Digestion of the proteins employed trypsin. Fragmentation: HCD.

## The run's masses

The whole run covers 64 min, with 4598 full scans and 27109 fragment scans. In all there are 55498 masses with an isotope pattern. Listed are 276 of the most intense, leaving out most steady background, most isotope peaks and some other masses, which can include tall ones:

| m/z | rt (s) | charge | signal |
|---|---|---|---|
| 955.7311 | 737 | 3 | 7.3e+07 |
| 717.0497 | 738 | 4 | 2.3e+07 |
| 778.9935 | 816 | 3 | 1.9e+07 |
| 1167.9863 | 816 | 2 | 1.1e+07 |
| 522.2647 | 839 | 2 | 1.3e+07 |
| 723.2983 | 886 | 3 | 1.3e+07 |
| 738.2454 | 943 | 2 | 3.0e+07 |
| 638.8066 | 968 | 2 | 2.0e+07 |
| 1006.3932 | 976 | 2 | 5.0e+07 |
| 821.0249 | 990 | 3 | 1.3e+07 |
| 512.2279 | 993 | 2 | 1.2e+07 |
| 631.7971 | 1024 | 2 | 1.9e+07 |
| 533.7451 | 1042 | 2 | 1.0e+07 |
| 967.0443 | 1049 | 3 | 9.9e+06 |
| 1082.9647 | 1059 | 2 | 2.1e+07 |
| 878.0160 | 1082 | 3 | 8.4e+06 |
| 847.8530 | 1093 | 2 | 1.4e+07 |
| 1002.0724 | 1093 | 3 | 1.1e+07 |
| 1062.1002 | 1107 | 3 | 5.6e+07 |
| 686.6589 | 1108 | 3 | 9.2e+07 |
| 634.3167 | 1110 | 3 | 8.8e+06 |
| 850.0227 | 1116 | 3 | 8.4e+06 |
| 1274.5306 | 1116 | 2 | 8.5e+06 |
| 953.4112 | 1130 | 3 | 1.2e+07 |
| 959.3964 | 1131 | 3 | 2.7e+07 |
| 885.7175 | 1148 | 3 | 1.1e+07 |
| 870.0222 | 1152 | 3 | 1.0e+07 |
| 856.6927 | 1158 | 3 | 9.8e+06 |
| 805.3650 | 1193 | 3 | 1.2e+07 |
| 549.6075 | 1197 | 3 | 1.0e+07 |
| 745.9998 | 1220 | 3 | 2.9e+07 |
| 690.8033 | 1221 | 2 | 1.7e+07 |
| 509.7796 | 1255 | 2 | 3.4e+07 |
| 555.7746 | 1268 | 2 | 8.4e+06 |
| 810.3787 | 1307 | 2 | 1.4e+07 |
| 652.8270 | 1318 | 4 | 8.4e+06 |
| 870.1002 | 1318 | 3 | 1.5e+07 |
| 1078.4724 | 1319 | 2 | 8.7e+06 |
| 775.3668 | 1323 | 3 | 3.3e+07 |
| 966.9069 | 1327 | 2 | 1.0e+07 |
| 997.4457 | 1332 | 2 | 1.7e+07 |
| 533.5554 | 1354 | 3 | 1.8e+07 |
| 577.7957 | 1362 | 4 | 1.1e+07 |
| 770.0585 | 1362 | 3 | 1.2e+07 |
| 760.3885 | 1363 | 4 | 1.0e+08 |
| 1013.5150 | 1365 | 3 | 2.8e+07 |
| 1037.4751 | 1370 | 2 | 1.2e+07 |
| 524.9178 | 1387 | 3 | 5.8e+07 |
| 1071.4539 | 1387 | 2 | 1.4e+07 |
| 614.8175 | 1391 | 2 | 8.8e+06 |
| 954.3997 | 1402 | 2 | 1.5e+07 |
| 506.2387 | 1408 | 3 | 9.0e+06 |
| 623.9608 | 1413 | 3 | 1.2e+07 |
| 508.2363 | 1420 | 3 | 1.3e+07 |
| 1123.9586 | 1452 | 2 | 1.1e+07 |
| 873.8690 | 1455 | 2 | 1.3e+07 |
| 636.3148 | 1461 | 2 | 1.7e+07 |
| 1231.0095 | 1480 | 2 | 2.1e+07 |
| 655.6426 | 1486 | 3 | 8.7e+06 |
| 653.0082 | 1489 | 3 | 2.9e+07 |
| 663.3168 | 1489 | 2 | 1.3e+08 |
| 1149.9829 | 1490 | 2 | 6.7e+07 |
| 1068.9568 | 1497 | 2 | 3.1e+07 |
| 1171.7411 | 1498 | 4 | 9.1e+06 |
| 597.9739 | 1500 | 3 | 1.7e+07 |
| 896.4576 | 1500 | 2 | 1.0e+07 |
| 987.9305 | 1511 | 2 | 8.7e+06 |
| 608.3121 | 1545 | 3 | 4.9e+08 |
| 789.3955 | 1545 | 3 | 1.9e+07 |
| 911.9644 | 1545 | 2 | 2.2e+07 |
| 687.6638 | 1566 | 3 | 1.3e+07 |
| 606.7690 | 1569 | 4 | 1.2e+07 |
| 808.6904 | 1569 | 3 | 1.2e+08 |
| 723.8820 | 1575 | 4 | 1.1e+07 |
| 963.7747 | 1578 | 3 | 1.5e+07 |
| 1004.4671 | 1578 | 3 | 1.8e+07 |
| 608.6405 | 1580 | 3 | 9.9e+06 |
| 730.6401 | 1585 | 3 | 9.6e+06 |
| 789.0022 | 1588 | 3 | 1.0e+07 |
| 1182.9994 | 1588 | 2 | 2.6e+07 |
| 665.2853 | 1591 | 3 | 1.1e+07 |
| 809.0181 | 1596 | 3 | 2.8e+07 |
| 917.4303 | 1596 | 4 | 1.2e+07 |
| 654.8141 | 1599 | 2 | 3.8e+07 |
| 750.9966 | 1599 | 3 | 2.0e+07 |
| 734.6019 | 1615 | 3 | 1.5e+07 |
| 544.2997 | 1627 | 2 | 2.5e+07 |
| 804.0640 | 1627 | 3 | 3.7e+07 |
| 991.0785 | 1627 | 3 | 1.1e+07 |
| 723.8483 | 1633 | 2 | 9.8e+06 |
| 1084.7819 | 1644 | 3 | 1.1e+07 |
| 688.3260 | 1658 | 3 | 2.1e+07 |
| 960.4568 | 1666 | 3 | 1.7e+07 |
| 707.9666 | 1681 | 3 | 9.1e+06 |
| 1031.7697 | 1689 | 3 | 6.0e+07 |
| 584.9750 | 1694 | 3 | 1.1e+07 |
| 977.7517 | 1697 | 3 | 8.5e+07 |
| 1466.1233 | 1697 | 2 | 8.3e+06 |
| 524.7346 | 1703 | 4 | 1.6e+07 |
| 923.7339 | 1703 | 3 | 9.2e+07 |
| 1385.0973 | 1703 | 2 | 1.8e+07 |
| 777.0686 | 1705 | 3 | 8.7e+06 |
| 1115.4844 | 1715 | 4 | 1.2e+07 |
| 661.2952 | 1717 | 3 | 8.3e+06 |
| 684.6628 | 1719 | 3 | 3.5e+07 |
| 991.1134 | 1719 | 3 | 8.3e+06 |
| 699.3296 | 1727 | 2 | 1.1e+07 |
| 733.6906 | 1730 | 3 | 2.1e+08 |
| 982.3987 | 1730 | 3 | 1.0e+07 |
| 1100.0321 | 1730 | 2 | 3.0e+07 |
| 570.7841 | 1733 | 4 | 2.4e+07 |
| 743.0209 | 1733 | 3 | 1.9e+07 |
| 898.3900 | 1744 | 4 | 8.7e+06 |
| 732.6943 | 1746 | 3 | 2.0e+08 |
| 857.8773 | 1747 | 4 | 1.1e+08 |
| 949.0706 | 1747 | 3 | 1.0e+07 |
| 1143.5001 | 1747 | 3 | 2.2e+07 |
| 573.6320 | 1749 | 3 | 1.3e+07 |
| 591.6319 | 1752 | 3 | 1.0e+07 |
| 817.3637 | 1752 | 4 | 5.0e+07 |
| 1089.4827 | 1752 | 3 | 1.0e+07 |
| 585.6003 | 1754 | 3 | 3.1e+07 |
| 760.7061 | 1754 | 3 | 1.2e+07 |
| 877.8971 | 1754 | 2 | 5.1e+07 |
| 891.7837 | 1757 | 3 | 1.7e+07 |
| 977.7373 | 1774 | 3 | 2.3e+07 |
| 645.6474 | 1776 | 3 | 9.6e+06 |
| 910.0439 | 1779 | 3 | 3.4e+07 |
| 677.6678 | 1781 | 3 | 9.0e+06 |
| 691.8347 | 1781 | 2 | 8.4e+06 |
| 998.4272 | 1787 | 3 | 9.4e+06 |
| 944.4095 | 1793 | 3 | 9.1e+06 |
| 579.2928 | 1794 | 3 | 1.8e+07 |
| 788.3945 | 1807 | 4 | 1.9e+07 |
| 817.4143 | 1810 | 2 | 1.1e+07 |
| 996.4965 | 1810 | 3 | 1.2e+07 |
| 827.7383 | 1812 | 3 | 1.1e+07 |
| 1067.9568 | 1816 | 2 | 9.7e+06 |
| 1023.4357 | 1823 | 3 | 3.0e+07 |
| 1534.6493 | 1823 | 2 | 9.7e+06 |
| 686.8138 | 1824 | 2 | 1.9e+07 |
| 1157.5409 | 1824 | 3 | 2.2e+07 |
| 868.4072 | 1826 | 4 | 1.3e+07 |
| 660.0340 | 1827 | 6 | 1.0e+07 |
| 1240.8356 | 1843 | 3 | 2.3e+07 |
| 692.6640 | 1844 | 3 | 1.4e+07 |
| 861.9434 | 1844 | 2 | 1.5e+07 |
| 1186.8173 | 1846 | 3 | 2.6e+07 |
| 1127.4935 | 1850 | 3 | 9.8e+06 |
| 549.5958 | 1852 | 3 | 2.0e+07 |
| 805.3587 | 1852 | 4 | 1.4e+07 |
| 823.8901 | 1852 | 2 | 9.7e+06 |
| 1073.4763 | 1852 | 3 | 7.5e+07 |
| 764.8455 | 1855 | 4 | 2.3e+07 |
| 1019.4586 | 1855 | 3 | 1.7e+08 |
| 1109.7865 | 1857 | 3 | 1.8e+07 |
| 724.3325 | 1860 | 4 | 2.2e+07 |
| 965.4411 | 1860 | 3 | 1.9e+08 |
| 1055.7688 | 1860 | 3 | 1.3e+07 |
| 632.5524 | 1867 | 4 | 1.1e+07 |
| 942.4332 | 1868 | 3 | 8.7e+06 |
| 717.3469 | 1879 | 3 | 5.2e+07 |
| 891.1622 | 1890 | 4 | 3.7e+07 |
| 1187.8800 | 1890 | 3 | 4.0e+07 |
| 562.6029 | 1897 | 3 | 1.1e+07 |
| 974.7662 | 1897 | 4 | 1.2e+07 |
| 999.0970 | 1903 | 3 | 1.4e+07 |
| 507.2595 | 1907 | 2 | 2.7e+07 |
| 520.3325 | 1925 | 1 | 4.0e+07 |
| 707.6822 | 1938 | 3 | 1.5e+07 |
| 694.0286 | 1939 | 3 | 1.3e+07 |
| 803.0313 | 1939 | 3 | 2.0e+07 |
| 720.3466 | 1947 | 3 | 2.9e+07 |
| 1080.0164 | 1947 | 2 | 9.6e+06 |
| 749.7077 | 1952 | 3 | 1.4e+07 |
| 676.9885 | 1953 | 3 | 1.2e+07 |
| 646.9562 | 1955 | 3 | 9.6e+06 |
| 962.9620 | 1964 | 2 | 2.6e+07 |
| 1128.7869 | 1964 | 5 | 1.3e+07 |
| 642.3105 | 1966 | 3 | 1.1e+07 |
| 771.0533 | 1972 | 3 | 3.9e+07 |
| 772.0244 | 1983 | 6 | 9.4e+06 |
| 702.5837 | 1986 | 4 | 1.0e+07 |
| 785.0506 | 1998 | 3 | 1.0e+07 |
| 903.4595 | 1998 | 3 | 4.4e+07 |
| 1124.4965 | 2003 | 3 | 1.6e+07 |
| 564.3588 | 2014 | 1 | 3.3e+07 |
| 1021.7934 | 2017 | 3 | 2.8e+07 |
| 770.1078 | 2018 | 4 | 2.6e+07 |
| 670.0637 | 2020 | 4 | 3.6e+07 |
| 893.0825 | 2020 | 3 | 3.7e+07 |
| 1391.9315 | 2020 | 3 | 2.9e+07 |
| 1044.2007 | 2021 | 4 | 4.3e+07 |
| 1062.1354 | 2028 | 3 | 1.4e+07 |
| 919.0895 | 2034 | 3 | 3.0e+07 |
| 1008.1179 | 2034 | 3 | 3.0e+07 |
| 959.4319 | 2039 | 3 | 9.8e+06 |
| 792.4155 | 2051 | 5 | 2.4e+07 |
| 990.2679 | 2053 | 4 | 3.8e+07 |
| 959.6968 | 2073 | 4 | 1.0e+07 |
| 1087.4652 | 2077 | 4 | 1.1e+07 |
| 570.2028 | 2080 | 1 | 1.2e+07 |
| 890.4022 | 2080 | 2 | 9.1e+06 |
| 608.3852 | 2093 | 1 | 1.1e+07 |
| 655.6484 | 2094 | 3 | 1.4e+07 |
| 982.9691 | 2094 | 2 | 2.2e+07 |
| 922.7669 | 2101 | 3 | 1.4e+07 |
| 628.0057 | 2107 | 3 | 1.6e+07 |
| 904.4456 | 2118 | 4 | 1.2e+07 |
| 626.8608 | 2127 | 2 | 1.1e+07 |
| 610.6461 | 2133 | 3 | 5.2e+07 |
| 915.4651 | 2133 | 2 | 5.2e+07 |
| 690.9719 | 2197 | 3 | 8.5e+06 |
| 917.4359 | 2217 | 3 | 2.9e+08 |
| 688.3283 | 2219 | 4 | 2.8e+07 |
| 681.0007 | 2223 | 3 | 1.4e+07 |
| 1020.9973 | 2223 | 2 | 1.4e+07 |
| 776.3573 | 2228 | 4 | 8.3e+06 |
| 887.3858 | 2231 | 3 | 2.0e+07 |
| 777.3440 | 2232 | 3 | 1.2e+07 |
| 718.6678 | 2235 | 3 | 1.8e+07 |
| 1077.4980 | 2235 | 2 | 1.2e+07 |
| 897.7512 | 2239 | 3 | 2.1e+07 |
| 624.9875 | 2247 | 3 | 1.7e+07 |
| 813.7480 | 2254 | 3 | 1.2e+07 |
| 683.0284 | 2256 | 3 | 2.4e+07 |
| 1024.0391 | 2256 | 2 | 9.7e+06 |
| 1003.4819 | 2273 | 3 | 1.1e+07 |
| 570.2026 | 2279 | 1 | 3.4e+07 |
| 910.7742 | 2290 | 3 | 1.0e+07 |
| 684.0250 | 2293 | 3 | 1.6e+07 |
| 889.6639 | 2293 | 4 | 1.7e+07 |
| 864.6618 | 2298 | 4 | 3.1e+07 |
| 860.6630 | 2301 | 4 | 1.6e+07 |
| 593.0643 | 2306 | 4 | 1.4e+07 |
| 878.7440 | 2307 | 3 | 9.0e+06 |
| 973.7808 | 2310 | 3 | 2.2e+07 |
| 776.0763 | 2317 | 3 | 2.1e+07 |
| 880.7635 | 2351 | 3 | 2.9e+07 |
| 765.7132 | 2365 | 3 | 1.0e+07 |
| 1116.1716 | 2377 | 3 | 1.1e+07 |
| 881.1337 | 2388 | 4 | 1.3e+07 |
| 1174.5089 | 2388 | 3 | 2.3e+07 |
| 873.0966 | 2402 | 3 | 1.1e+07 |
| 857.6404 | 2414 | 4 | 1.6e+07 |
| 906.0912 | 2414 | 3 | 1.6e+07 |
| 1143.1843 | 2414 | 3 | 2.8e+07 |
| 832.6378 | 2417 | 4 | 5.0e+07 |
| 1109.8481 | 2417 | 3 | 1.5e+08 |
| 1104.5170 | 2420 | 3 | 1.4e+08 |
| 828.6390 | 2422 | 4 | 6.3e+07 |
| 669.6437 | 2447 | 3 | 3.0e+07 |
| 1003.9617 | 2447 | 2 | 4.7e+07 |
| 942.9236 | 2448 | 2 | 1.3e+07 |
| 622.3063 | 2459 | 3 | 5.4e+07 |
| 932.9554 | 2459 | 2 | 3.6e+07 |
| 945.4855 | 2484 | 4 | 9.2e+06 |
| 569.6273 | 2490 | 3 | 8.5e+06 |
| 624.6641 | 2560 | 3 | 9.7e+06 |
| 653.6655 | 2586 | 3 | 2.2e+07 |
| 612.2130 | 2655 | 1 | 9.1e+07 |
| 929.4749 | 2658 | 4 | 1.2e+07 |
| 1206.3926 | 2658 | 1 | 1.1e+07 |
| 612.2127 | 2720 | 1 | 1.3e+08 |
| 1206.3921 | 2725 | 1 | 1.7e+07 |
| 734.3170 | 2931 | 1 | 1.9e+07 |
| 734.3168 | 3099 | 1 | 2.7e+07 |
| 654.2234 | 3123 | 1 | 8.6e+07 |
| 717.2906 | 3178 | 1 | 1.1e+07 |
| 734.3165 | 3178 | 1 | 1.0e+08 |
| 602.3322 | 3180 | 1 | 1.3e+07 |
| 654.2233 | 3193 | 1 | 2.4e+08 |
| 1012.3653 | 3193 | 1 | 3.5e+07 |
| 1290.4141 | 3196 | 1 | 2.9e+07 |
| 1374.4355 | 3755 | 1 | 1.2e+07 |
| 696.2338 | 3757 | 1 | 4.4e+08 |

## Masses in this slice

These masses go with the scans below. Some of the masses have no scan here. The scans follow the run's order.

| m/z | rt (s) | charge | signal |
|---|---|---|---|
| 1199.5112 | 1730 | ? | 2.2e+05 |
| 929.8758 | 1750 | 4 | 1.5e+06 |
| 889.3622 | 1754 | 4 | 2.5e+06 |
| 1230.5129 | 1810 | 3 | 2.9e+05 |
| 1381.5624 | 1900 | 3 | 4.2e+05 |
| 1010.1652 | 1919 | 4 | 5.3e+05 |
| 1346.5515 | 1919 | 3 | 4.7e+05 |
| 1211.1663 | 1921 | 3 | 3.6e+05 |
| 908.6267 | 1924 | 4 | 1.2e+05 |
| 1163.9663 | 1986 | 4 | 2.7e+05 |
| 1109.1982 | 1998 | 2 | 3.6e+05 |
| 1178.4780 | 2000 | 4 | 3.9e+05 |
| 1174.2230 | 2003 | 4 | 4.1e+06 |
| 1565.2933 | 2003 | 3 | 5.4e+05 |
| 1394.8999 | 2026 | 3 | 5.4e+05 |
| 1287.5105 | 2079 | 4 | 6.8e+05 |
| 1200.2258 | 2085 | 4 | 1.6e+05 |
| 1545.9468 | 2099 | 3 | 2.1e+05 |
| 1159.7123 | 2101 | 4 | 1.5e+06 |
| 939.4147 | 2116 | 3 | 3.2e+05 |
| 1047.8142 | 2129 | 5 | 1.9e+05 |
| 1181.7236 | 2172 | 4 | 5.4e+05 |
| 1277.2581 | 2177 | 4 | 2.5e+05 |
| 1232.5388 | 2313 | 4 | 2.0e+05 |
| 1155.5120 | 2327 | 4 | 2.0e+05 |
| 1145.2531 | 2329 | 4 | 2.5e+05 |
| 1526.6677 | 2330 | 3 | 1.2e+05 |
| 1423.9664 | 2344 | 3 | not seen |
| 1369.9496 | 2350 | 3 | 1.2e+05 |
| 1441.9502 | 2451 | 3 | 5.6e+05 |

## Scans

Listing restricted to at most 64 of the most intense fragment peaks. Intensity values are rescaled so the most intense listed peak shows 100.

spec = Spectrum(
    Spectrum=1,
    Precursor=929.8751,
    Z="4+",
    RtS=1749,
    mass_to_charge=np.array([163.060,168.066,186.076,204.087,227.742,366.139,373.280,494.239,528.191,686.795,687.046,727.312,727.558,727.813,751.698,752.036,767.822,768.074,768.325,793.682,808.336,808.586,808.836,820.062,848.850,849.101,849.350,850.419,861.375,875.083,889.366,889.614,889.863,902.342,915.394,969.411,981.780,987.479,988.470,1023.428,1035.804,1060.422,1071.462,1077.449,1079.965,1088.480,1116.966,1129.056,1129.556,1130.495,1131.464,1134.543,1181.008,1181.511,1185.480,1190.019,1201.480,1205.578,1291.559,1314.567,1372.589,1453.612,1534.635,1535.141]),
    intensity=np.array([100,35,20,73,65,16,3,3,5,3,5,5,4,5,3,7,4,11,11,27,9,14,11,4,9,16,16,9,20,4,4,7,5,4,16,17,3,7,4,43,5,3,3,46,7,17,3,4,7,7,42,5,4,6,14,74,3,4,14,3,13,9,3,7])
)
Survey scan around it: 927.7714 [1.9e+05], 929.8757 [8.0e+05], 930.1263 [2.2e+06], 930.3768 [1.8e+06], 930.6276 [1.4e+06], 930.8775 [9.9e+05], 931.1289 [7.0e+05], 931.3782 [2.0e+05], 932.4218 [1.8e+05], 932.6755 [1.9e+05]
Likeliest peptide: WGC(cam)HSN(HexNAc2Hex7)QTAFHGC(cam)MELLK
Est. probability: 90%
Alternatives: none
Ion assignments:
168.07 → HexNAc-2H2O oxonium
186.08 → HexNAc-H2O oxonium
204.09 → HexNAc oxonium
366.14 → HexHexNAc oxonium
373.28 → y3
494.24 → y8++
528.19 → Hex2HexNAc oxonium
686.80 → Y3++++
687.05 → Y3++++ 13C
727.31 → Y4++++
727.56 → Y4++++ 13C
727.81 → Y4++++ 13C2
767.82 → Y5++++
768.07 → Y5++++ 13C
768.33 → Y5++++ 13C2
793.68 → Y1+++
850.42 → y7
861.38 → Y2+++
902.34 → b15++
915.39 → Y3+++
969.41 → Y4+++
987.48 → y8
1023.43 → Y5+++
1088.48 → Y0++
1134.54 → y9
1190.02 → Y1++
1205.58 → y10
1291.56 → Y2++
1372.59 → Y3++
1453.61 → Y4++
1534.64 → Y5++
1535.14 → Y5++ 13C

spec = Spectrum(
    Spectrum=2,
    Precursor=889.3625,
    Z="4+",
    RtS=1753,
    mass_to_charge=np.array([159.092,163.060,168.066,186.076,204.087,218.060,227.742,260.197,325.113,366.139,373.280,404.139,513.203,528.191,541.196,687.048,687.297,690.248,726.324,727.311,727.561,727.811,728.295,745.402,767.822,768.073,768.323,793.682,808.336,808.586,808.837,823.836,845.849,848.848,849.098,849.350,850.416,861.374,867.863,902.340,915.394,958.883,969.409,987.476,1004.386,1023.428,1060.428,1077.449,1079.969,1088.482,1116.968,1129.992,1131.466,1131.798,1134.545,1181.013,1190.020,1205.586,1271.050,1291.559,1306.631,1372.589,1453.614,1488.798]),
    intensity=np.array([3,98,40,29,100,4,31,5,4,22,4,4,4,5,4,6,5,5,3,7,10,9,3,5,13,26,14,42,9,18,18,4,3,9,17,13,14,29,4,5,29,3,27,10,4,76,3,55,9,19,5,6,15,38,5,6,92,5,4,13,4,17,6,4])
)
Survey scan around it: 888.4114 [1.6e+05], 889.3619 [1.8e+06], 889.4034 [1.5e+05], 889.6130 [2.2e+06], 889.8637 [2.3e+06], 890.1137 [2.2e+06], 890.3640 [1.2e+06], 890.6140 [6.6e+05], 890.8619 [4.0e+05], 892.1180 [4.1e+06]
Likeliest peptide: WGC(cam)HSN(HexNAc2Hex6)QTAFHGC(cam)MELLK
Est. probability: 90%
Alternatives: none
Ion assignments:
159.09 → imm(W)
168.07 → HexNAc-2H2O oxonium
186.08 → HexNAc-H2O oxonium
204.09 → HexNAc oxonium
218.06 → int(GC(cam))
260.20 → y2
366.14 → HexHexNAc oxonium
373.28 → y3
404.14 → b3
513.20 → b9-NH3++
528.19 → Hex2HexNAc oxonium
541.20 → b4
727.31 → Y4++++
727.56 → Y4++++ 13C
727.81 → Y4++++ 13C2
767.82 → Y5++++
768.07 → Y5++++ 13C
768.32 → Y5++++ 13C2
793.68 → Y1+++
850.42 → y7
861.37 → Y2+++
902.34 → b15++
915.39 → Y3+++
958.88 → b16++
969.41 → Y4+++
987.48 → y8
1023.43 → Y5+++
1088.48 → Y0++
1134.55 → y9
1190.02 → Y1++
1205.59 → y10
1291.56 → Y2++
1306.63 → y11
1372.59 → Y3++
1453.61 → Y4++

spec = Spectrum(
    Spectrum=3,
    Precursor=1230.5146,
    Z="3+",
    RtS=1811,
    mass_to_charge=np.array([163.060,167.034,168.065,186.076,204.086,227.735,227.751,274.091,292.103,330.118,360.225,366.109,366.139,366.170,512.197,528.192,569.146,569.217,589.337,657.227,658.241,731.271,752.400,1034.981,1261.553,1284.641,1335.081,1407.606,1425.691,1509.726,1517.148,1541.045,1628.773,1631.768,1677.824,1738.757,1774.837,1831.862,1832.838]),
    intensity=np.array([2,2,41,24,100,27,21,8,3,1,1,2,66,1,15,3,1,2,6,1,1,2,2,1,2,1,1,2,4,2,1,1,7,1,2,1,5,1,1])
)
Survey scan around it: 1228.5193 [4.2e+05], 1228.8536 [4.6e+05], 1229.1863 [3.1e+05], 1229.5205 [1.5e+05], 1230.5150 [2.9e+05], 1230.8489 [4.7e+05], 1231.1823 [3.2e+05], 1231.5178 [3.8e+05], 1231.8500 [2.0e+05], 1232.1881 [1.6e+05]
Likeliest peptide: none found

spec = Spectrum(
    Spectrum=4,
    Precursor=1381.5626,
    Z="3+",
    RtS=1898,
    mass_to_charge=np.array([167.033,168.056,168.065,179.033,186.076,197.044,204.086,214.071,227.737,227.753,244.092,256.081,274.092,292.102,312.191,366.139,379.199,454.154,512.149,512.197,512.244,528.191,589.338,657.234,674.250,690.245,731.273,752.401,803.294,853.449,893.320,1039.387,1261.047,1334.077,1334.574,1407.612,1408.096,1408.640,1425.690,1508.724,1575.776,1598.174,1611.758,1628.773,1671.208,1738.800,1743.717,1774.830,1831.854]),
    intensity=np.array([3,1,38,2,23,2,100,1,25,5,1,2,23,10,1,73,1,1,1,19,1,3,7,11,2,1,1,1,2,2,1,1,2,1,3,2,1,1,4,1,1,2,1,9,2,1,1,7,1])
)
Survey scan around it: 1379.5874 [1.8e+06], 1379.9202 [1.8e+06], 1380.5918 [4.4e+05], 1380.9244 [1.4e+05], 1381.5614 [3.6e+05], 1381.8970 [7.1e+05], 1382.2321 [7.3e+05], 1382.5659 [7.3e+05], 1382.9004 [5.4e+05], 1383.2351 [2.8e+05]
Likeliest peptide: N(HexNAc5Hex6Fuc1NeuAc2)ESLETYPLTMK as its M+1 isotope
Est. probability: 90%
Alternatives: none
Ion assignments:
168.07 → HexNAc-2H2O oxonium
186.08 → HexNAc-H2O oxonium
204.09 → HexNAc oxonium
244.09 → b2
274.09 → NeuAc-H2O oxonium
292.10 → NeuAc oxonium
312.19 → int(PLT)
366.14 → HexHexNAc oxonium
379.20 → y3
512.20 → HexHexNAcFuc oxonium
528.19 → Hex2HexNAc oxonium
589.34 → y5
657.23 → HexHexNAcNeuAc oxonium
752.40 → y6
853.45 → y7
1425.69 → Y0
1628.77 → Y1
1774.83 → Y1+Fuc
1831.85 → Y2

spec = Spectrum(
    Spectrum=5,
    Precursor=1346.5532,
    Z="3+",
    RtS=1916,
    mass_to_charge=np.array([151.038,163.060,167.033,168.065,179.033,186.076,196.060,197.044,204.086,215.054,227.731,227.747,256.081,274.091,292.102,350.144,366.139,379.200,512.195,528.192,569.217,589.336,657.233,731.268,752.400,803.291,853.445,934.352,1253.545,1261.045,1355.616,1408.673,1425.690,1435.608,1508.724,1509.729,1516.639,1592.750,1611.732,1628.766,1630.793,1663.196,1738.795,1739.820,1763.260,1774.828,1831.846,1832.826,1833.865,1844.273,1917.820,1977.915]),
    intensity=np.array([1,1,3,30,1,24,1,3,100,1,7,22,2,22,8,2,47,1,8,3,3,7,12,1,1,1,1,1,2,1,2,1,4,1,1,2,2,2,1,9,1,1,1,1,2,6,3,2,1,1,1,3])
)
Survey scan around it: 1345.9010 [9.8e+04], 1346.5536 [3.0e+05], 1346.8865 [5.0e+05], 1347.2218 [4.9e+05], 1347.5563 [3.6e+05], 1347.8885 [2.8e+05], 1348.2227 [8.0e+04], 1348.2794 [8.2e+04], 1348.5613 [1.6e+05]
Likeliest peptide: NESLETYPLTMK carrying about 2612 Da of N-glycan of unsettled composition
Est. probability: 90%
Alternatives: none
Ion assignments:
168.07 → HexNAc-2H2O oxonium
186.08 → HexNAc-H2O oxonium
204.09 → HexNAc oxonium
274.09 → NeuAc-H2O oxonium
292.10 → NeuAc oxonium
366.14 → HexHexNAc oxonium
379.20 → y3
512.20 → HexHexNAcFuc oxonium
528.19 → Hex2HexNAc oxonium
589.34 → y5
657.23 → HexHexNAcNeuAc oxonium
752.40 → y6
853.45 → y7
1425.69 → Y0
1628.77 → Y1
1774.83 → Y1+Fuc
1831.85 → Y2
1977.92 → Y2+Fuc

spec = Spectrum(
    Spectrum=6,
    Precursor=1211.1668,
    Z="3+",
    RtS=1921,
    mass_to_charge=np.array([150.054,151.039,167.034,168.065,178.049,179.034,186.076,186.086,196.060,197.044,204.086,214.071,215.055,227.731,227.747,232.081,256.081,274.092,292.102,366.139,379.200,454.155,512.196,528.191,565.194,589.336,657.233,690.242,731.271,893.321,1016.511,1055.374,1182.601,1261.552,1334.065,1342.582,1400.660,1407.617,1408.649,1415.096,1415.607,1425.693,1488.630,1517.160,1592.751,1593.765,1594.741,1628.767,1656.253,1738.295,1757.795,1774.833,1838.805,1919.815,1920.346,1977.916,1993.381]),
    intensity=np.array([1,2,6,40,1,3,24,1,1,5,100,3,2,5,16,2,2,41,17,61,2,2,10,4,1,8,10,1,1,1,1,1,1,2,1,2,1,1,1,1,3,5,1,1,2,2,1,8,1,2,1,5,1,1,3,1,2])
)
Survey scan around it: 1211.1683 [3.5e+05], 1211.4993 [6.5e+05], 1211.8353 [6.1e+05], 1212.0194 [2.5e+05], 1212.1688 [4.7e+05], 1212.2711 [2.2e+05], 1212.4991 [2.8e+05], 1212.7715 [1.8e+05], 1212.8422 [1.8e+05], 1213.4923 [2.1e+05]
Likeliest peptide: NESLETYPLTMK, glycosylated (about 2206 Da of glycan, composition uncertain)
Est. probability: 90%
Alternatives: none
Ion assignments:
168.07 → HexNAc-2H2O oxonium
186.08 → HexNAc-H2O oxonium
204.09 → HexNAc oxonium
274.09 → NeuAc-H2O oxonium
292.10 → NeuAc oxonium
366.14 → HexHexNAc oxonium
379.20 → y3
512.20 → HexHexNAcFuc oxonium
528.19 → Hex2HexNAc oxonium
589.34 → y5
657.23 → HexHexNAcNeuAc oxonium
1182.60 → y10
1261.55 → b11-H2O
1425.69 → Y0
1628.77 → Y1
1774.83 → Y1+Fuc
1977.92 → Y2+Fuc

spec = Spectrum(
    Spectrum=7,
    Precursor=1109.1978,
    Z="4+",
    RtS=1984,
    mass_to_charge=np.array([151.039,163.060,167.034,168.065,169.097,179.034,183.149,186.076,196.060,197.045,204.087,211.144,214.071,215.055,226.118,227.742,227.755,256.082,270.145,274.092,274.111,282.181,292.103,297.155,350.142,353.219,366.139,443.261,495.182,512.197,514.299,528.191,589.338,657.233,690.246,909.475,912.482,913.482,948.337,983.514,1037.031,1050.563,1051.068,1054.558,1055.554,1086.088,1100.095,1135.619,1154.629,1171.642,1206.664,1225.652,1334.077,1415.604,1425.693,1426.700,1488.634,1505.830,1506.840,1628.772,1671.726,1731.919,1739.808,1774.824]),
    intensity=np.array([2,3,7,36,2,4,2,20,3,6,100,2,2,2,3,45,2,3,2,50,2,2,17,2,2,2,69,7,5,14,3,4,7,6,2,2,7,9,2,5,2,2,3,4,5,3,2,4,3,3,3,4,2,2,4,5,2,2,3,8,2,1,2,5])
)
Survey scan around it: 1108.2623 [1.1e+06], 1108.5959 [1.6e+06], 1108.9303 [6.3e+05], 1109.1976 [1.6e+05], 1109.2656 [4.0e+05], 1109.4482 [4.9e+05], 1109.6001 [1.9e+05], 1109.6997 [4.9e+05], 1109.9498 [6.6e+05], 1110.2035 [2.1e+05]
Likeliest peptide: no peptide assigned

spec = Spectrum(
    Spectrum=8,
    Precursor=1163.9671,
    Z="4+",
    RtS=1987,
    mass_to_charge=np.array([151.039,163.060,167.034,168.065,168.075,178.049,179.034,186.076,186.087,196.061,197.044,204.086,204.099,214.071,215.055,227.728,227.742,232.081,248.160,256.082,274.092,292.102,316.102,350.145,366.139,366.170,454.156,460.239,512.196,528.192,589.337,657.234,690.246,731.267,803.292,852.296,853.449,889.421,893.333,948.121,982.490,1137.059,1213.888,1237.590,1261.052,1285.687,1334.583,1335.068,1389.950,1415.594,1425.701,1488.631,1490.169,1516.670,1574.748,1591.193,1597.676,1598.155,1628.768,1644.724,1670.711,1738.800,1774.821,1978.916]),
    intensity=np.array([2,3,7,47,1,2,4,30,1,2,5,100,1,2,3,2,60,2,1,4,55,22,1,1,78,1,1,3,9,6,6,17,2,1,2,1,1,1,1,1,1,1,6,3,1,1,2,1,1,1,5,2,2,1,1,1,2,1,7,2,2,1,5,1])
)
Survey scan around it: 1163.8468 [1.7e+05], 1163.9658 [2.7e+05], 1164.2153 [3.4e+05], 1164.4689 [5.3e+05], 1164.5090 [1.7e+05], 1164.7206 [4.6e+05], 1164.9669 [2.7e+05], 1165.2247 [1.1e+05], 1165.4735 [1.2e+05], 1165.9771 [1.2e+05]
Likeliest peptide: NESLETYPLTMK, glycosylated (about 3227 Da of glycan, composition uncertain)
Est. probability: 90%
Alternatives: none
Ion assignments:
168.07 → HexNAc-2H2O oxonium
186.08 → HexNAc-H2O oxonium
204.09 → HexNAc oxonium
274.09 → NeuAc-H2O oxonium
292.10 → NeuAc oxonium
366.14 → HexHexNAc oxonium
512.20 → HexHexNAcFuc oxonium
528.19 → Hex2HexNAc oxonium
589.34 → y5
657.23 → HexHexNAcNeuAc oxonium
853.45 → y7
982.49 → y8
1425.70 → Y0
1628.77 → Y1
1774.82 → Y1+Fuc

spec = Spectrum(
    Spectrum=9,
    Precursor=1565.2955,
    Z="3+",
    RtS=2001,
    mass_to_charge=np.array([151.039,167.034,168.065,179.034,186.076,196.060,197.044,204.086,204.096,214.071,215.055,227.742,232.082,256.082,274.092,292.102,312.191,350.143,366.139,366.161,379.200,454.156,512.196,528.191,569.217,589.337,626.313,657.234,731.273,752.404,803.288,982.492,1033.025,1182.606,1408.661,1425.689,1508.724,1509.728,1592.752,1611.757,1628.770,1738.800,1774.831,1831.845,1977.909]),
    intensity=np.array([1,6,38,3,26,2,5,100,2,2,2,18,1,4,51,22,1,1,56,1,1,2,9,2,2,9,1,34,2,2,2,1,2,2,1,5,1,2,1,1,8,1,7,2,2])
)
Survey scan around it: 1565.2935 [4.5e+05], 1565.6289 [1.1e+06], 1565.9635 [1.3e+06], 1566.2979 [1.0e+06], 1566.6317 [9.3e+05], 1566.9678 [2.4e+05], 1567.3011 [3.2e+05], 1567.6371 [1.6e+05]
Likeliest peptide: NESLETYPLTMK with an N-glycan of about 3268 Da, composition not settled
Est. probability: 90%
Alternatives: none
Ion assignments:
168.07 → HexNAc-2H2O oxonium
186.08 → HexNAc-H2O oxonium
204.09 → HexNAc oxonium
274.09 → NeuAc-H2O oxonium
292.10 → NeuAc oxonium
312.19 → int(PLT)
366.14 → HexHexNAc oxonium
379.20 → y3
512.20 → HexHexNAcFuc oxonium
528.19 → Hex2HexNAc oxonium
589.34 → y5
657.23 → HexHexNAcNeuAc oxonium
752.40 → y6
982.49 → y8
1182.61 → y10
1425.69 → Y0
1628.77 → Y1
1774.83 → Y1+Fuc
1831.85 → Y2
1977.91 → Y2+Fuc

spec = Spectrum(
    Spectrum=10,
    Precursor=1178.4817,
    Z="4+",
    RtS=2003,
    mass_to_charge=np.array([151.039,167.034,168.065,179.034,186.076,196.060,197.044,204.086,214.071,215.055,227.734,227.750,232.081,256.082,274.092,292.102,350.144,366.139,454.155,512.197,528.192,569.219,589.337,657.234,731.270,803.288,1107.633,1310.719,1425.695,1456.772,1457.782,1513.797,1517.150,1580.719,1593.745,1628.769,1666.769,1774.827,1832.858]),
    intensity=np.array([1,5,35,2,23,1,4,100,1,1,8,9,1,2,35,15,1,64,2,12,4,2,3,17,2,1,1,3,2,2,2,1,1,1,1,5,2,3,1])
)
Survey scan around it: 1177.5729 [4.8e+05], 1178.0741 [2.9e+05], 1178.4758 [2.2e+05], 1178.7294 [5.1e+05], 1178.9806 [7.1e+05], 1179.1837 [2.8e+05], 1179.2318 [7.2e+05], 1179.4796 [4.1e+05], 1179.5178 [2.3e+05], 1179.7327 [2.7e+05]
Likeliest peptide: no peptide assigned

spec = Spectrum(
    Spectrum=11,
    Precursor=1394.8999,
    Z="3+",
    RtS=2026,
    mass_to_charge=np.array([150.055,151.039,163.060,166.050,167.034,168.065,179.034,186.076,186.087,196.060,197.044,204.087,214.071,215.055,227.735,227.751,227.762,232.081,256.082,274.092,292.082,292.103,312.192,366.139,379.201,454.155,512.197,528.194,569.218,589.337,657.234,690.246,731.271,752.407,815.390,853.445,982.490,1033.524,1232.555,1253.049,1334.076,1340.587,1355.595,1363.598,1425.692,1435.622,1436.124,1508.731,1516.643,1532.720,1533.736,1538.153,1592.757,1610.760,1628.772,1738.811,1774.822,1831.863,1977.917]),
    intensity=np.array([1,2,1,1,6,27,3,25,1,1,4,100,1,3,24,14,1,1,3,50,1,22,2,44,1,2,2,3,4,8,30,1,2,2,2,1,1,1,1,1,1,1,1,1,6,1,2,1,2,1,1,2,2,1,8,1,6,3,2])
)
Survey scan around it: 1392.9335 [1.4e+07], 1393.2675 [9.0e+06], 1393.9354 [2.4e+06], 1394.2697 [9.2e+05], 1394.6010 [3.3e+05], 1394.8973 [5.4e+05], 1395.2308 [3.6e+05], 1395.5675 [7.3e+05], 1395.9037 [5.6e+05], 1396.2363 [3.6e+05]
Likeliest peptide: N(HexNAc6Hex5Fuc1NeuAc2)ESLETYPLTMK
Est. probability: 90%
Alternatives: none
Ion assignments:
168.07 → HexNAc-2H2O oxonium
186.08 → HexNAc-H2O oxonium
204.09 → HexNAc oxonium
274.09 → NeuAc-H2O oxonium
292.10 → NeuAc oxonium
312.19 → int(PLT)
366.14 → HexHexNAc oxonium
379.20 → y3
512.20 → HexHexNAcFuc oxonium
528.19 → Hex2HexNAc oxonium
589.34 → y5
657.23 → HexHexNAcNeuAc oxonium
752.41 → y6
853.45 → y7
982.49 → y8
1425.69 → Y0
1628.77 → Y1
1774.82 → Y1+Fuc
1831.86 → Y2
1977.92 → Y2+Fuc

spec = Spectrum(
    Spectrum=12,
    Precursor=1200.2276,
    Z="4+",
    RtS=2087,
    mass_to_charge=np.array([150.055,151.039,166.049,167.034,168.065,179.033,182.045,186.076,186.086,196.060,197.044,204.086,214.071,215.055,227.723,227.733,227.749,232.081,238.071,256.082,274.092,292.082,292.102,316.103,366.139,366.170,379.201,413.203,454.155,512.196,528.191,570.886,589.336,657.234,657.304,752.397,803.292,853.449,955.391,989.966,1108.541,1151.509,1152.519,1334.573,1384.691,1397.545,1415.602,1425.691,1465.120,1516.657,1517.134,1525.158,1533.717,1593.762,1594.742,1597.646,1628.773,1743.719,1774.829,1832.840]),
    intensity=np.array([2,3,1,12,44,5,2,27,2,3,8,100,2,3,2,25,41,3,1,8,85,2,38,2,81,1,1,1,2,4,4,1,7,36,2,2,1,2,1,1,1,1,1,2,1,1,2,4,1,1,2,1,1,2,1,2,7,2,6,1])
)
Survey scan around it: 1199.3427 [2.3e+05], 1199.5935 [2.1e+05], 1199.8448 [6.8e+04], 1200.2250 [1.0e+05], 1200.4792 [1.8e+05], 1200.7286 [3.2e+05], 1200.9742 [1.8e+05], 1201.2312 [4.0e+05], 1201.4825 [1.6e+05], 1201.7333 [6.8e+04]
Likeliest peptide: N(HexNAc6Hex7Fuc1NeuAc3)ESLETYPLTMK
Est. probability: 90%
Alternatives: none
Ion assignments:
168.07 → HexNAc-2H2O oxonium
186.08 → HexNAc-H2O oxonium
204.09 → HexNAc oxonium
274.09 → NeuAc-H2O oxonium
292.10 → NeuAc oxonium
366.14 → HexHexNAc oxonium
379.20 → y3
512.20 → HexHexNAcFuc oxonium
528.19 → Hex2HexNAc oxonium
589.34 → y5
657.23 → HexHexNAcNeuAc oxonium
752.40 → y6
853.45 → y7
1425.69 → Y0
1628.77 → Y1
1774.83 → Y1+Fuc

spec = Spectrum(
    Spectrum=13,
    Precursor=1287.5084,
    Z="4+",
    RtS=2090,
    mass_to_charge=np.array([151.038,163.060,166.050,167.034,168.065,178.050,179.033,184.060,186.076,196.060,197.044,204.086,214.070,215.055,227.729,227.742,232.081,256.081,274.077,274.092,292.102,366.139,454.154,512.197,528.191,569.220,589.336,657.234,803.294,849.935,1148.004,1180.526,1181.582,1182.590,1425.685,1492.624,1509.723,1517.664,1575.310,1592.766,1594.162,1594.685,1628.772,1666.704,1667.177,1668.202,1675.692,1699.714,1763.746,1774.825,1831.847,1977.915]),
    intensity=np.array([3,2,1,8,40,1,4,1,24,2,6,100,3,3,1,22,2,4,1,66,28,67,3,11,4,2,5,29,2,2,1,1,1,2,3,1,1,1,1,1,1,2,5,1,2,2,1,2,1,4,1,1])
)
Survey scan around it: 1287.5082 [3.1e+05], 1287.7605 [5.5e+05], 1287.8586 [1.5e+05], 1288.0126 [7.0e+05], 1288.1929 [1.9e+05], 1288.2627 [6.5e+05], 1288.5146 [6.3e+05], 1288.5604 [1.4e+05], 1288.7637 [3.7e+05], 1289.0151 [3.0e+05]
Likeliest peptide: no peptide assigned

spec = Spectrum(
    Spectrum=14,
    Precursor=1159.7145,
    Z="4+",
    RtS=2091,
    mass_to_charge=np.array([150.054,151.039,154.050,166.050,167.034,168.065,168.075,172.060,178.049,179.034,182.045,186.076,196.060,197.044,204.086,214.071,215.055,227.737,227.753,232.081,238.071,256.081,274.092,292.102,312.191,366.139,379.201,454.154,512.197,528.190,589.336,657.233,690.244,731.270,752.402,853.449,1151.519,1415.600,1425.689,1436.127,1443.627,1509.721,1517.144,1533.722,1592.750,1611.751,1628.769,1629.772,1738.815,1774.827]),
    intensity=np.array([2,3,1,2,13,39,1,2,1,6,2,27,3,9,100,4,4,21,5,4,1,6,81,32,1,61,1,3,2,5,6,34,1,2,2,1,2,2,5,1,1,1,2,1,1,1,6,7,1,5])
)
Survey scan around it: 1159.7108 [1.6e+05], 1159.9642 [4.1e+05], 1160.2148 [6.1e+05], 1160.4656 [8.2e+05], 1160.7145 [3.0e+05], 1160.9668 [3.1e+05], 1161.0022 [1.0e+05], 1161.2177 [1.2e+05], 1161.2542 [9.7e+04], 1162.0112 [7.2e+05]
Likeliest peptide: N(HexNAc6Hex6Fuc1NeuAc3)ESLETYPLTMK
Est. probability: 90%
Alternatives: none
Ion assignments:
168.07 → HexNAc-2H2O oxonium
186.08 → HexNAc-H2O oxonium
204.09 → HexNAc oxonium
274.09 → NeuAc-H2O oxonium
292.10 → NeuAc oxonium
312.19 → int(PLT)
366.14 → HexHexNAc oxonium
379.20 → y3
512.20 → HexHexNAcFuc oxonium
528.19 → Hex2HexNAc oxonium
589.34 → y5
657.23 → HexHexNAcNeuAc oxonium
752.40 → y6
853.45 → y7
1425.69 → Y0
1628.77 → Y1
1629.77 → Y1 13C
1774.83 → Y1+Fuc

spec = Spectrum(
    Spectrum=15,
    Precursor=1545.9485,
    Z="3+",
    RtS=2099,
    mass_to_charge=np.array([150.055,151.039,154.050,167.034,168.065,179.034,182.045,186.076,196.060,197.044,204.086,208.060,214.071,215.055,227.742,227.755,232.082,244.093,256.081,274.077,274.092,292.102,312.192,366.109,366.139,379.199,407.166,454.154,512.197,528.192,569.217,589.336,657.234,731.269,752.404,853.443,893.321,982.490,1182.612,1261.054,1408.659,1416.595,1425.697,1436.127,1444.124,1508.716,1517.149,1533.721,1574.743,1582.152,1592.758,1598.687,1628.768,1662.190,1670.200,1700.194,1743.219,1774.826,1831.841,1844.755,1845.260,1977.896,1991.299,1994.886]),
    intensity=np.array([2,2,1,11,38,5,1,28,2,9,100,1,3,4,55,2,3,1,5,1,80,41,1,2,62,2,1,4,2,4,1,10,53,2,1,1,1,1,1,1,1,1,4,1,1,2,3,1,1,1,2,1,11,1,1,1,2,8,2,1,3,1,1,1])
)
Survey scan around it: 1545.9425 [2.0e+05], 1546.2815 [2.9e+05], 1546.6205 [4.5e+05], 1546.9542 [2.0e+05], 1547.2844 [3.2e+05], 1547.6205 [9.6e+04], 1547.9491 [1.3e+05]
Likeliest peptide: N(HexNAc6Hex6Fuc1NeuAc3)ESLETYPLTMK
Est. probability: 90%
Alternatives: none
Ion assignments:
168.07 → HexNAc-2H2O oxonium
186.08 → HexNAc-H2O oxonium
204.09 → HexNAc oxonium
244.09 → b2
274.09 → NeuAc-H2O oxonium
292.10 → NeuAc oxonium
312.19 → int(PLT)
366.14 → HexHexNAc oxonium
379.20 → y3
512.20 → HexHexNAcFuc oxonium
528.19 → Hex2HexNAc oxonium
589.34 → y5
657.23 → HexHexNAcNeuAc oxonium
752.40 → y6
853.44 → y7
982.49 → y8
1182.61 → y10
1425.70 → Y0
1628.77 → Y1
1774.83 → Y1+Fuc
1831.84 → Y2
1977.90 → Y2+Fuc

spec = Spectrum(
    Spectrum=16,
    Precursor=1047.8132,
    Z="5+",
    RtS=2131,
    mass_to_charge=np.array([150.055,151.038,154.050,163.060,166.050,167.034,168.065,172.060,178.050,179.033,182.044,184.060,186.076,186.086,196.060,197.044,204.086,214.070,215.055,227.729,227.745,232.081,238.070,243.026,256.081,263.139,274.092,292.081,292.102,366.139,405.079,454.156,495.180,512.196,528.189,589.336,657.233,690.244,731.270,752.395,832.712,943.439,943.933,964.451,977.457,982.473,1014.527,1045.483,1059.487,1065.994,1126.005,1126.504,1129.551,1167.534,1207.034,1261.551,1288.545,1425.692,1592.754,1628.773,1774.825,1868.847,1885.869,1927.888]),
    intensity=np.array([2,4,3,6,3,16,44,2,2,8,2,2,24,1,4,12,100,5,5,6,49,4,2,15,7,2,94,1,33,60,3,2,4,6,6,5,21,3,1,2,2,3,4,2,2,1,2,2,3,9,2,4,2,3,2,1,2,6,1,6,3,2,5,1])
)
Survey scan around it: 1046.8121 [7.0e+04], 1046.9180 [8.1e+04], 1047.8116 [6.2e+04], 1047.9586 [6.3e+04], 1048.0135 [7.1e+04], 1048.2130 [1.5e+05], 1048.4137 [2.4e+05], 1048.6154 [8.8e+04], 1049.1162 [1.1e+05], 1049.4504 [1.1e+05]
Likeliest peptide: NESLETYPLTMK with an N-glycan of about 3809 Da, composition not settled
Est. probability: 90%
Alternatives: none
Ion assignments:
168.07 → HexNAc-2H2O oxonium
186.08 → HexNAc-H2O oxonium
204.09 → HexNAc oxonium
274.09 → NeuAc-H2O oxonium
292.10 → NeuAc oxonium
366.14 → HexHexNAc oxonium
512.20 → HexHexNAcFuc oxonium
528.19 → Hex2HexNAc oxonium
589.34 → y5
657.23 → HexHexNAcNeuAc oxonium
752.40 → y6
982.47 → y8
1425.69 → Y0
1628.77 → Y1
1774.83 → Y1+Fuc

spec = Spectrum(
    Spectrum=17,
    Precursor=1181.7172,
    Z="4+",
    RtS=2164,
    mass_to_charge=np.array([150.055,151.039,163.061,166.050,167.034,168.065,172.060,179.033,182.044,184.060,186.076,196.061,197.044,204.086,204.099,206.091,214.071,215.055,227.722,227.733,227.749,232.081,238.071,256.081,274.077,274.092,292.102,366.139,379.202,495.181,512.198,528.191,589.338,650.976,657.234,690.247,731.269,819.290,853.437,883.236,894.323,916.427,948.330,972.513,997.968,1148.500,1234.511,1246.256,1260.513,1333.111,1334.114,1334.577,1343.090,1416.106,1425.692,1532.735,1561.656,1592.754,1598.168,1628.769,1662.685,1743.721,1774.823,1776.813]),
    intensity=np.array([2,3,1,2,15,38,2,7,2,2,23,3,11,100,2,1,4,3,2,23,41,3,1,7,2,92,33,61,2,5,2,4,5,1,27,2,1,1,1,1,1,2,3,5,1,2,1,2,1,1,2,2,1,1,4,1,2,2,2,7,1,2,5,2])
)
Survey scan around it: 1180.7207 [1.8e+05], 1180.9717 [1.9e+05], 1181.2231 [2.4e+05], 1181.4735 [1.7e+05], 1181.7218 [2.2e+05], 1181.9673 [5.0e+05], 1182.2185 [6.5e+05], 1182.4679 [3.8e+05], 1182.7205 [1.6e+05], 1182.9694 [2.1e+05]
Likeliest peptide: N(HexNAc5Hex6Fuc1NeuAc4)ESLETYPLTMK
Est. probability: 90%
Alternatives: none
Ion assignments:
168.07 → HexNAc-2H2O oxonium
186.08 → HexNAc-H2O oxonium
204.09 → HexNAc oxonium
274.09 → NeuAc-H2O oxonium
292.10 → NeuAc oxonium
366.14 → HexHexNAc oxonium
379.20 → y3
512.20 → HexHexNAcFuc oxonium
528.19 → Hex2HexNAc oxonium
589.34 → y5
657.23 → HexHexNAcNeuAc oxonium
853.44 → y7
916.43 → Y2++
1425.69 → Y0
1628.77 → Y1
1774.82 → Y1+Fuc

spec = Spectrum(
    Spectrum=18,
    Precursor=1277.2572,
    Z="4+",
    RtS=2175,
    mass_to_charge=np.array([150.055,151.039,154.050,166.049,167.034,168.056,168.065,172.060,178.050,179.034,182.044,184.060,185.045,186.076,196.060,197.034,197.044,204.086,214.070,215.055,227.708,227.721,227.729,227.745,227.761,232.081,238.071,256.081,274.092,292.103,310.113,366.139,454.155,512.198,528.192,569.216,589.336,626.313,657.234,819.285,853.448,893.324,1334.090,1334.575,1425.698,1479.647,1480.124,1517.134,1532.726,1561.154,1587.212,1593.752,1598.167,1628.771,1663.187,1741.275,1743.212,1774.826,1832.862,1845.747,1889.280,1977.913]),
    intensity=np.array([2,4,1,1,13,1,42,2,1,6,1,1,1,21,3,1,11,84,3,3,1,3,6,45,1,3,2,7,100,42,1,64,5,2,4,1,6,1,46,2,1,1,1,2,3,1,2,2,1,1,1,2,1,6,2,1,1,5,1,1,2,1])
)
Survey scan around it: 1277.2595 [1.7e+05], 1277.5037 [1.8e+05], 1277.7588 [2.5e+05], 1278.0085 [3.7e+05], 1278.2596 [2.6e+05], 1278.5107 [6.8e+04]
Likeliest peptide: none found

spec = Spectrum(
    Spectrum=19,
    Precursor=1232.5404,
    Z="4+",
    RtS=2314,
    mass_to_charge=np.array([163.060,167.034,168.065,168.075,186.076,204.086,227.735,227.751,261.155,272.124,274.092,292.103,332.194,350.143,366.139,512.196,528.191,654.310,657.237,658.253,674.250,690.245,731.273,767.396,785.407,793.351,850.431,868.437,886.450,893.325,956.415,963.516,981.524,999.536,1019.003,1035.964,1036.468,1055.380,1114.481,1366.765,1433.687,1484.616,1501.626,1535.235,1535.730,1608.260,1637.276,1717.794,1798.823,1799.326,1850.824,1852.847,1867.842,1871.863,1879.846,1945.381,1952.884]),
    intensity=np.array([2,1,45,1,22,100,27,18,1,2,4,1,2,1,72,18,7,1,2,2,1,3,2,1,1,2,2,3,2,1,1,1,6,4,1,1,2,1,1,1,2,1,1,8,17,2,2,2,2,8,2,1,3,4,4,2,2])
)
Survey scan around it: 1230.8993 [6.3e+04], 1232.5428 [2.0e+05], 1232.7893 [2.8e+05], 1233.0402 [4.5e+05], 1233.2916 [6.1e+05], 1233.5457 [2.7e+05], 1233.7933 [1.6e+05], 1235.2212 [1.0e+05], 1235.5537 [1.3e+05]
Likeliest peptide: AEALGETLTLPGLVSADN(HexNAc4Hex5Fuc1NeuAc1)GTYTC(cam)EAANK as its M+1 isotope
Est. probability: 90%
Alternatives: none
Ion assignments:
168.07 → HexNAc-2H2O oxonium
186.08 → HexNAc-H2O oxonium
204.09 → HexNAc oxonium
261.16 → y2
272.12 → b3
274.09 → NeuAc-H2O oxonium
292.10 → NeuAc oxonium
332.19 → y3
366.14 → HexHexNAc oxonium
512.20 → HexHexNAcFuc oxonium
528.19 → Hex2HexNAc oxonium
654.31 → b7-H2O
657.24 → HexHexNAcNeuAc oxonium
767.40 → b8-H2O
785.41 → b8
793.35 → y7
868.44 → b9-H2O
886.45 → b9
956.42 → y8
981.52 → b10-H2O
999.54 → b10
1114.48 → y10
1433.69 → Y0++
1501.63 → y14
1535.24 → Y1++
1535.73 → Y1++ 13C
1608.26 → Y1+Fuc++
1717.79 → Y3++
1798.82 → Y4++
1799.33 → Y4++ 13C
1850.82 → y18-NH3
1867.84 → y18
1879.85 → Y5++

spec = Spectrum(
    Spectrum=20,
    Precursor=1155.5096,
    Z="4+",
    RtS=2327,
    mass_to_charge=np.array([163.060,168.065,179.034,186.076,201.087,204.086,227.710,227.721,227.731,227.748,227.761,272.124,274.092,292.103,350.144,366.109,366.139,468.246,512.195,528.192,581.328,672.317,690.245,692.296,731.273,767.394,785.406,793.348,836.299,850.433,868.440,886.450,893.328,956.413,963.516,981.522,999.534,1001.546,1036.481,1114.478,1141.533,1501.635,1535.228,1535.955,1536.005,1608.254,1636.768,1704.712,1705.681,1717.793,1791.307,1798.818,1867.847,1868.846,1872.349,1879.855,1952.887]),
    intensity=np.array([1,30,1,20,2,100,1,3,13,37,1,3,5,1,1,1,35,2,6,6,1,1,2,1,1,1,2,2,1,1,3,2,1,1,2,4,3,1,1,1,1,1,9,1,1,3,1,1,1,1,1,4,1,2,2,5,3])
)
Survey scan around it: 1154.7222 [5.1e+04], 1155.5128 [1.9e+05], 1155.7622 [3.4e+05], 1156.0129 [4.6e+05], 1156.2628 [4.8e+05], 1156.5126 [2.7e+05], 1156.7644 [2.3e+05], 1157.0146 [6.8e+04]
Likeliest peptide: AEALGETLTLPGLVSADNGTYTC(cam)EAANK with an N-glycan of about 1753 Da, composition not settled
Est. probability: 90%
Alternatives: none
Ion assignments:
168.07 → HexNAc-2H2O oxonium
186.08 → HexNAc-H2O oxonium
201.09 → b2
204.09 → HexNAc oxonium
272.12 → b3
366.14 → HexHexNAc oxonium
512.20 → HexHexNAcFuc oxonium
528.19 → Hex2HexNAc oxonium
672.32 → b7
692.30 → y6
767.39 → b8-H2O
785.41 → b8
793.35 → y7
868.44 → b9-H2O
886.45 → b9
956.41 → y8
981.52 → b10-H2O
999.53 → b10
1114.48 → y10
1501.64 → y14
1535.23 → Y1++
1608.25 → Y1+Fuc++
1636.77 → Y2++
1717.79 → Y3++
1798.82 → Y4++
1867.85 → y18
1868.85 → y18 13C
1879.86 → Y5++

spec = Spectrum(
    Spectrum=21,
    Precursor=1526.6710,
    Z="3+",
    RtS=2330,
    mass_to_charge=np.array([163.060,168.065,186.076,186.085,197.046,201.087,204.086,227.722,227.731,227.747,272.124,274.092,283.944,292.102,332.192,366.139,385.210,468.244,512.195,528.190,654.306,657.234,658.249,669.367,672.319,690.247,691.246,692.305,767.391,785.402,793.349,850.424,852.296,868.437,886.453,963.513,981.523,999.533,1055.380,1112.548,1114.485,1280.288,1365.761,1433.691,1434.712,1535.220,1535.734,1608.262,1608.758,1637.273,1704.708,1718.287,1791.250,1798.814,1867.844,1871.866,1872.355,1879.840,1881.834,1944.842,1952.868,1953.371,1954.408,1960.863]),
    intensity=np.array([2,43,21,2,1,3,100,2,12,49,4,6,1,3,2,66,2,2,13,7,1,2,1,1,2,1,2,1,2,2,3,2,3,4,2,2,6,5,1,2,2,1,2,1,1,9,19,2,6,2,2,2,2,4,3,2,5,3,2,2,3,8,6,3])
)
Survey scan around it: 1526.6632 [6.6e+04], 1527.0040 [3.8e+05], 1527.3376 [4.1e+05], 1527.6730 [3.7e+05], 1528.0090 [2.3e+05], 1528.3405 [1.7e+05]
Likeliest peptide: AEALGETLTLPGLVSADNGTYTC(cam)EAANK, glycosylated (about 1712 Da of glycan, composition uncertain)
Est. probability: 90%
Alternatives: none
Ion assignments:
168.07 → HexNAc-2H2O oxonium
186.08 → HexNAc-H2O oxonium
186.09 → int(AN)
201.09 → b2
204.09 → HexNAc oxonium
272.12 → b3
332.19 → y3
366.14 → HexHexNAc oxonium
385.21 → b4
512.20 → HexHexNAcFuc oxonium
528.19 → Hex2HexNAc oxonium
654.31 → b7-H2O
672.32 → b7
692.31 → y6
767.39 → b8-H2O
785.40 → b8
793.35 → y7
868.44 → b9-H2O
886.45 → b9
981.52 → b10-H2O
999.53 → b10
1114.49 → y10
1365.76 → b14
1433.69 → Y0++
1535.22 → Y1++
1535.73 → Y1++ 13C
1608.26 → Y1+Fuc++
1608.76 → Y1+Fuc++ 13C
1798.81 → Y4++
1867.84 → y18
1879.84 → Y5++

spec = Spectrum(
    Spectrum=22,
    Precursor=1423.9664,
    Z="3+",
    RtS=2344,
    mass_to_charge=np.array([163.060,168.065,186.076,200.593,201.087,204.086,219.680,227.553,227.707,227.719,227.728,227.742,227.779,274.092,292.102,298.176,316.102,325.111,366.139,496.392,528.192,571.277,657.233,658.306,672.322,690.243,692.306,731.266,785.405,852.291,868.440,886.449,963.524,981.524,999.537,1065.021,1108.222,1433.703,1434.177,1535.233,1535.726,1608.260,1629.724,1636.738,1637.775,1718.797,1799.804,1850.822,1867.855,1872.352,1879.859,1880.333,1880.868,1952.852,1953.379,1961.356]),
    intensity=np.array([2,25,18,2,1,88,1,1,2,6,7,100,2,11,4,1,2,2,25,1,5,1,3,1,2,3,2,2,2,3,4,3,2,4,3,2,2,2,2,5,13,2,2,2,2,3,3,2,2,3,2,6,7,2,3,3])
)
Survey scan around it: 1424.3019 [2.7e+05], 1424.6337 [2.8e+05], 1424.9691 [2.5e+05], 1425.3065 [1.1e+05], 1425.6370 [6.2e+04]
Likeliest peptide: AEALGETLTLPGLVSADNGTYTC(cam)EAANK, glycosylated (about 1404 Da of glycan, composition uncertain)
Est. probability: 90%
Alternatives: none
Ion assignments:
168.07 → HexNAc-2H2O oxonium
186.08 → HexNAc-H2O oxonium
201.09 → b2
204.09 → HexNAc oxonium
366.14 → HexHexNAc oxonium
528.19 → Hex2HexNAc oxonium
571.28 → b6
672.32 → b7
692.31 → y6
785.41 → b8
868.44 → b9-H2O
886.45 → b9
981.52 → b10-H2O
999.54 → b10
1433.70 → Y0++
1535.23 → Y1++
1535.73 → Y1++ 13C
1608.26 → Y1+Fuc++
1850.82 → y18-NH3
1867.86 → y18
1879.86 → Y5++

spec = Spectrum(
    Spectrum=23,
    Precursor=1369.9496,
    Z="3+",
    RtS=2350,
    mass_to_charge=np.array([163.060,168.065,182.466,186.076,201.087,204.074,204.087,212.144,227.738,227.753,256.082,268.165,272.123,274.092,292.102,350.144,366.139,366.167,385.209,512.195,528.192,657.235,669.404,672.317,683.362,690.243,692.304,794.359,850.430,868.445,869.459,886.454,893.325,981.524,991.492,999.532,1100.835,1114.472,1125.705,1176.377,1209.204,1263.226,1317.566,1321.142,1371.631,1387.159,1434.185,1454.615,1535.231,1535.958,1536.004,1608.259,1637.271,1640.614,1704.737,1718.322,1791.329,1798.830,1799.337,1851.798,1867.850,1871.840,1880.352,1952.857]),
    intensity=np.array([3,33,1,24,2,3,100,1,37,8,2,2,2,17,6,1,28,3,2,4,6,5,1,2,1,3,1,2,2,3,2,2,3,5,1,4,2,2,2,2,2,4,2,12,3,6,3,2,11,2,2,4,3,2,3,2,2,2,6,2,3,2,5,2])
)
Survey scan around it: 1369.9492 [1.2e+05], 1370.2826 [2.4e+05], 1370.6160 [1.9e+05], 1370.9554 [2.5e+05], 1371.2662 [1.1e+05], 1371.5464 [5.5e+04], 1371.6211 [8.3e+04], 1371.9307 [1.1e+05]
Likeliest peptide: AEALGETLTLPGLVSADNGTYTC(cam)EAANK carrying about 1241 Da of N-glycan of unsettled composition
Est. probability: 90%
Alternatives: none
Ion assignments:
168.07 → HexNAc-2H2O oxonium
186.08 → HexNAc-H2O oxonium
201.09 → b2
204.09 → HexNAc oxonium
268.17 → int(LPG)
272.12 → b3
366.14 → HexHexNAc oxonium
366.17 → int(TYT)
385.21 → b4
512.20 → HexHexNAcFuc oxonium
528.19 → Hex2HexNAc oxonium
672.32 → b7
692.30 → y6
868.45 → b9-H2O
886.45 → b9
981.52 → b10-H2O
999.53 → b10
1114.47 → y10
1535.23 → Y1++
1608.26 → Y1+Fuc++
1798.83 → Y4++
1799.34 → Y4++ 13C
1867.85 → y18

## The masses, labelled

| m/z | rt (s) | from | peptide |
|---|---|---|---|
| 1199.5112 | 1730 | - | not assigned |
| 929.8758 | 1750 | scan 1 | WGC(cam)HSN(HexNAc2Hex7)QTAFHGC(cam)MELLK |
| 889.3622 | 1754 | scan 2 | WGC(cam)HSN(HexNAc2Hex6)QTAFHGC(cam)MELLK |
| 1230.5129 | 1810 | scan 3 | not assigned |
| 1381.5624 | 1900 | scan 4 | N(HexNAc5Hex6Fuc1NeuAc2)ESLETYPLTMK as its M+1 isotope |
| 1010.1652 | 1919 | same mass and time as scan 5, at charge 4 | NESLETYPLTMK carrying about 2612 Da of N-glycan of unsettled composition |
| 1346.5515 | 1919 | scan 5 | NESLETYPLTMK plus an N-glycan near 2612 Da; its composition is open |
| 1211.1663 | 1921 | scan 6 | NESLETYPLTMK with an N-glycan of about 2206 Da, composition not settled |
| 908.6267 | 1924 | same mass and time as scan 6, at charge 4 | NESLETYPLTMK with an N-glycan of about 2206 Da, composition not settled |
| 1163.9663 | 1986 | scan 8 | NESLETYPLTMK carrying about 3227 Da of N-glycan of unsettled composition |
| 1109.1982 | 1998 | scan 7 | not assigned |
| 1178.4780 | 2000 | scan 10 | not assigned |
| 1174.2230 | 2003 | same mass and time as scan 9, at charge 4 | NESLETYPLTMK plus an N-glycan near 3268 Da; its composition is open |
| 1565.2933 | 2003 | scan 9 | NESLETYPLTMK with an N-glycan of about 3268 Da, composition not settled |
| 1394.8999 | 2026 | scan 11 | N(HexNAc6Hex5Fuc1NeuAc2)ESLETYPLTMK |
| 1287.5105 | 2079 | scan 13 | not assigned |
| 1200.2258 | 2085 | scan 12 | N(HexNAc6Hex7Fuc1NeuAc3)ESLETYPLTMK |
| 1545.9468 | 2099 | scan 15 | N(HexNAc6Hex6Fuc1NeuAc3)ESLETYPLTMK |
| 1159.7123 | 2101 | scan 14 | N(HexNAc6Hex6Fuc1NeuAc3)ESLETYPLTMK |
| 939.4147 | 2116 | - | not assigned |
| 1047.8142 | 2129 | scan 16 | NESLETYPLTMK, glycosylated (about 3809 Da of glycan, composition uncertain) |
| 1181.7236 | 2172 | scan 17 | N(HexNAc5Hex6Fuc1NeuAc4)ESLETYPLTMK |
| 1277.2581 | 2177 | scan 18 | not assigned |
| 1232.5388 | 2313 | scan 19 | AEALGETLTLPGLVSADN(HexNAc4Hex5Fuc1NeuAc1)GTYTC(cam)EAANK as its M+1 isotope |
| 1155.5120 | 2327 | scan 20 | AEALGETLTLPGLVSADNGTYTC(cam)EAANK carrying about 1753 Da of N-glycan of unsettled composition |
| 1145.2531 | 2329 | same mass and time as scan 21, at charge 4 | AEALGETLTLPGLVSADNGTYTC(cam)EAANK with an N-glycan of about 1712 Da, composition not settled |
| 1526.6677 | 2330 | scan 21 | AEALGETLTLPGLVSADNGTYTC(cam)EAANK plus an N-glycan near 1712 Da; its composition is open |
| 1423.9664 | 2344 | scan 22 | AEALGETLTLPGLVSADNGTYTC(cam)EAANK carrying about 1404 Da of N-glycan of unsettled composition |
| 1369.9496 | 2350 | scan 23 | AEALGETLTLPGLVSADNGTYTC(cam)EAANK with an N-glycan of about 1241 Da, composition not settled |
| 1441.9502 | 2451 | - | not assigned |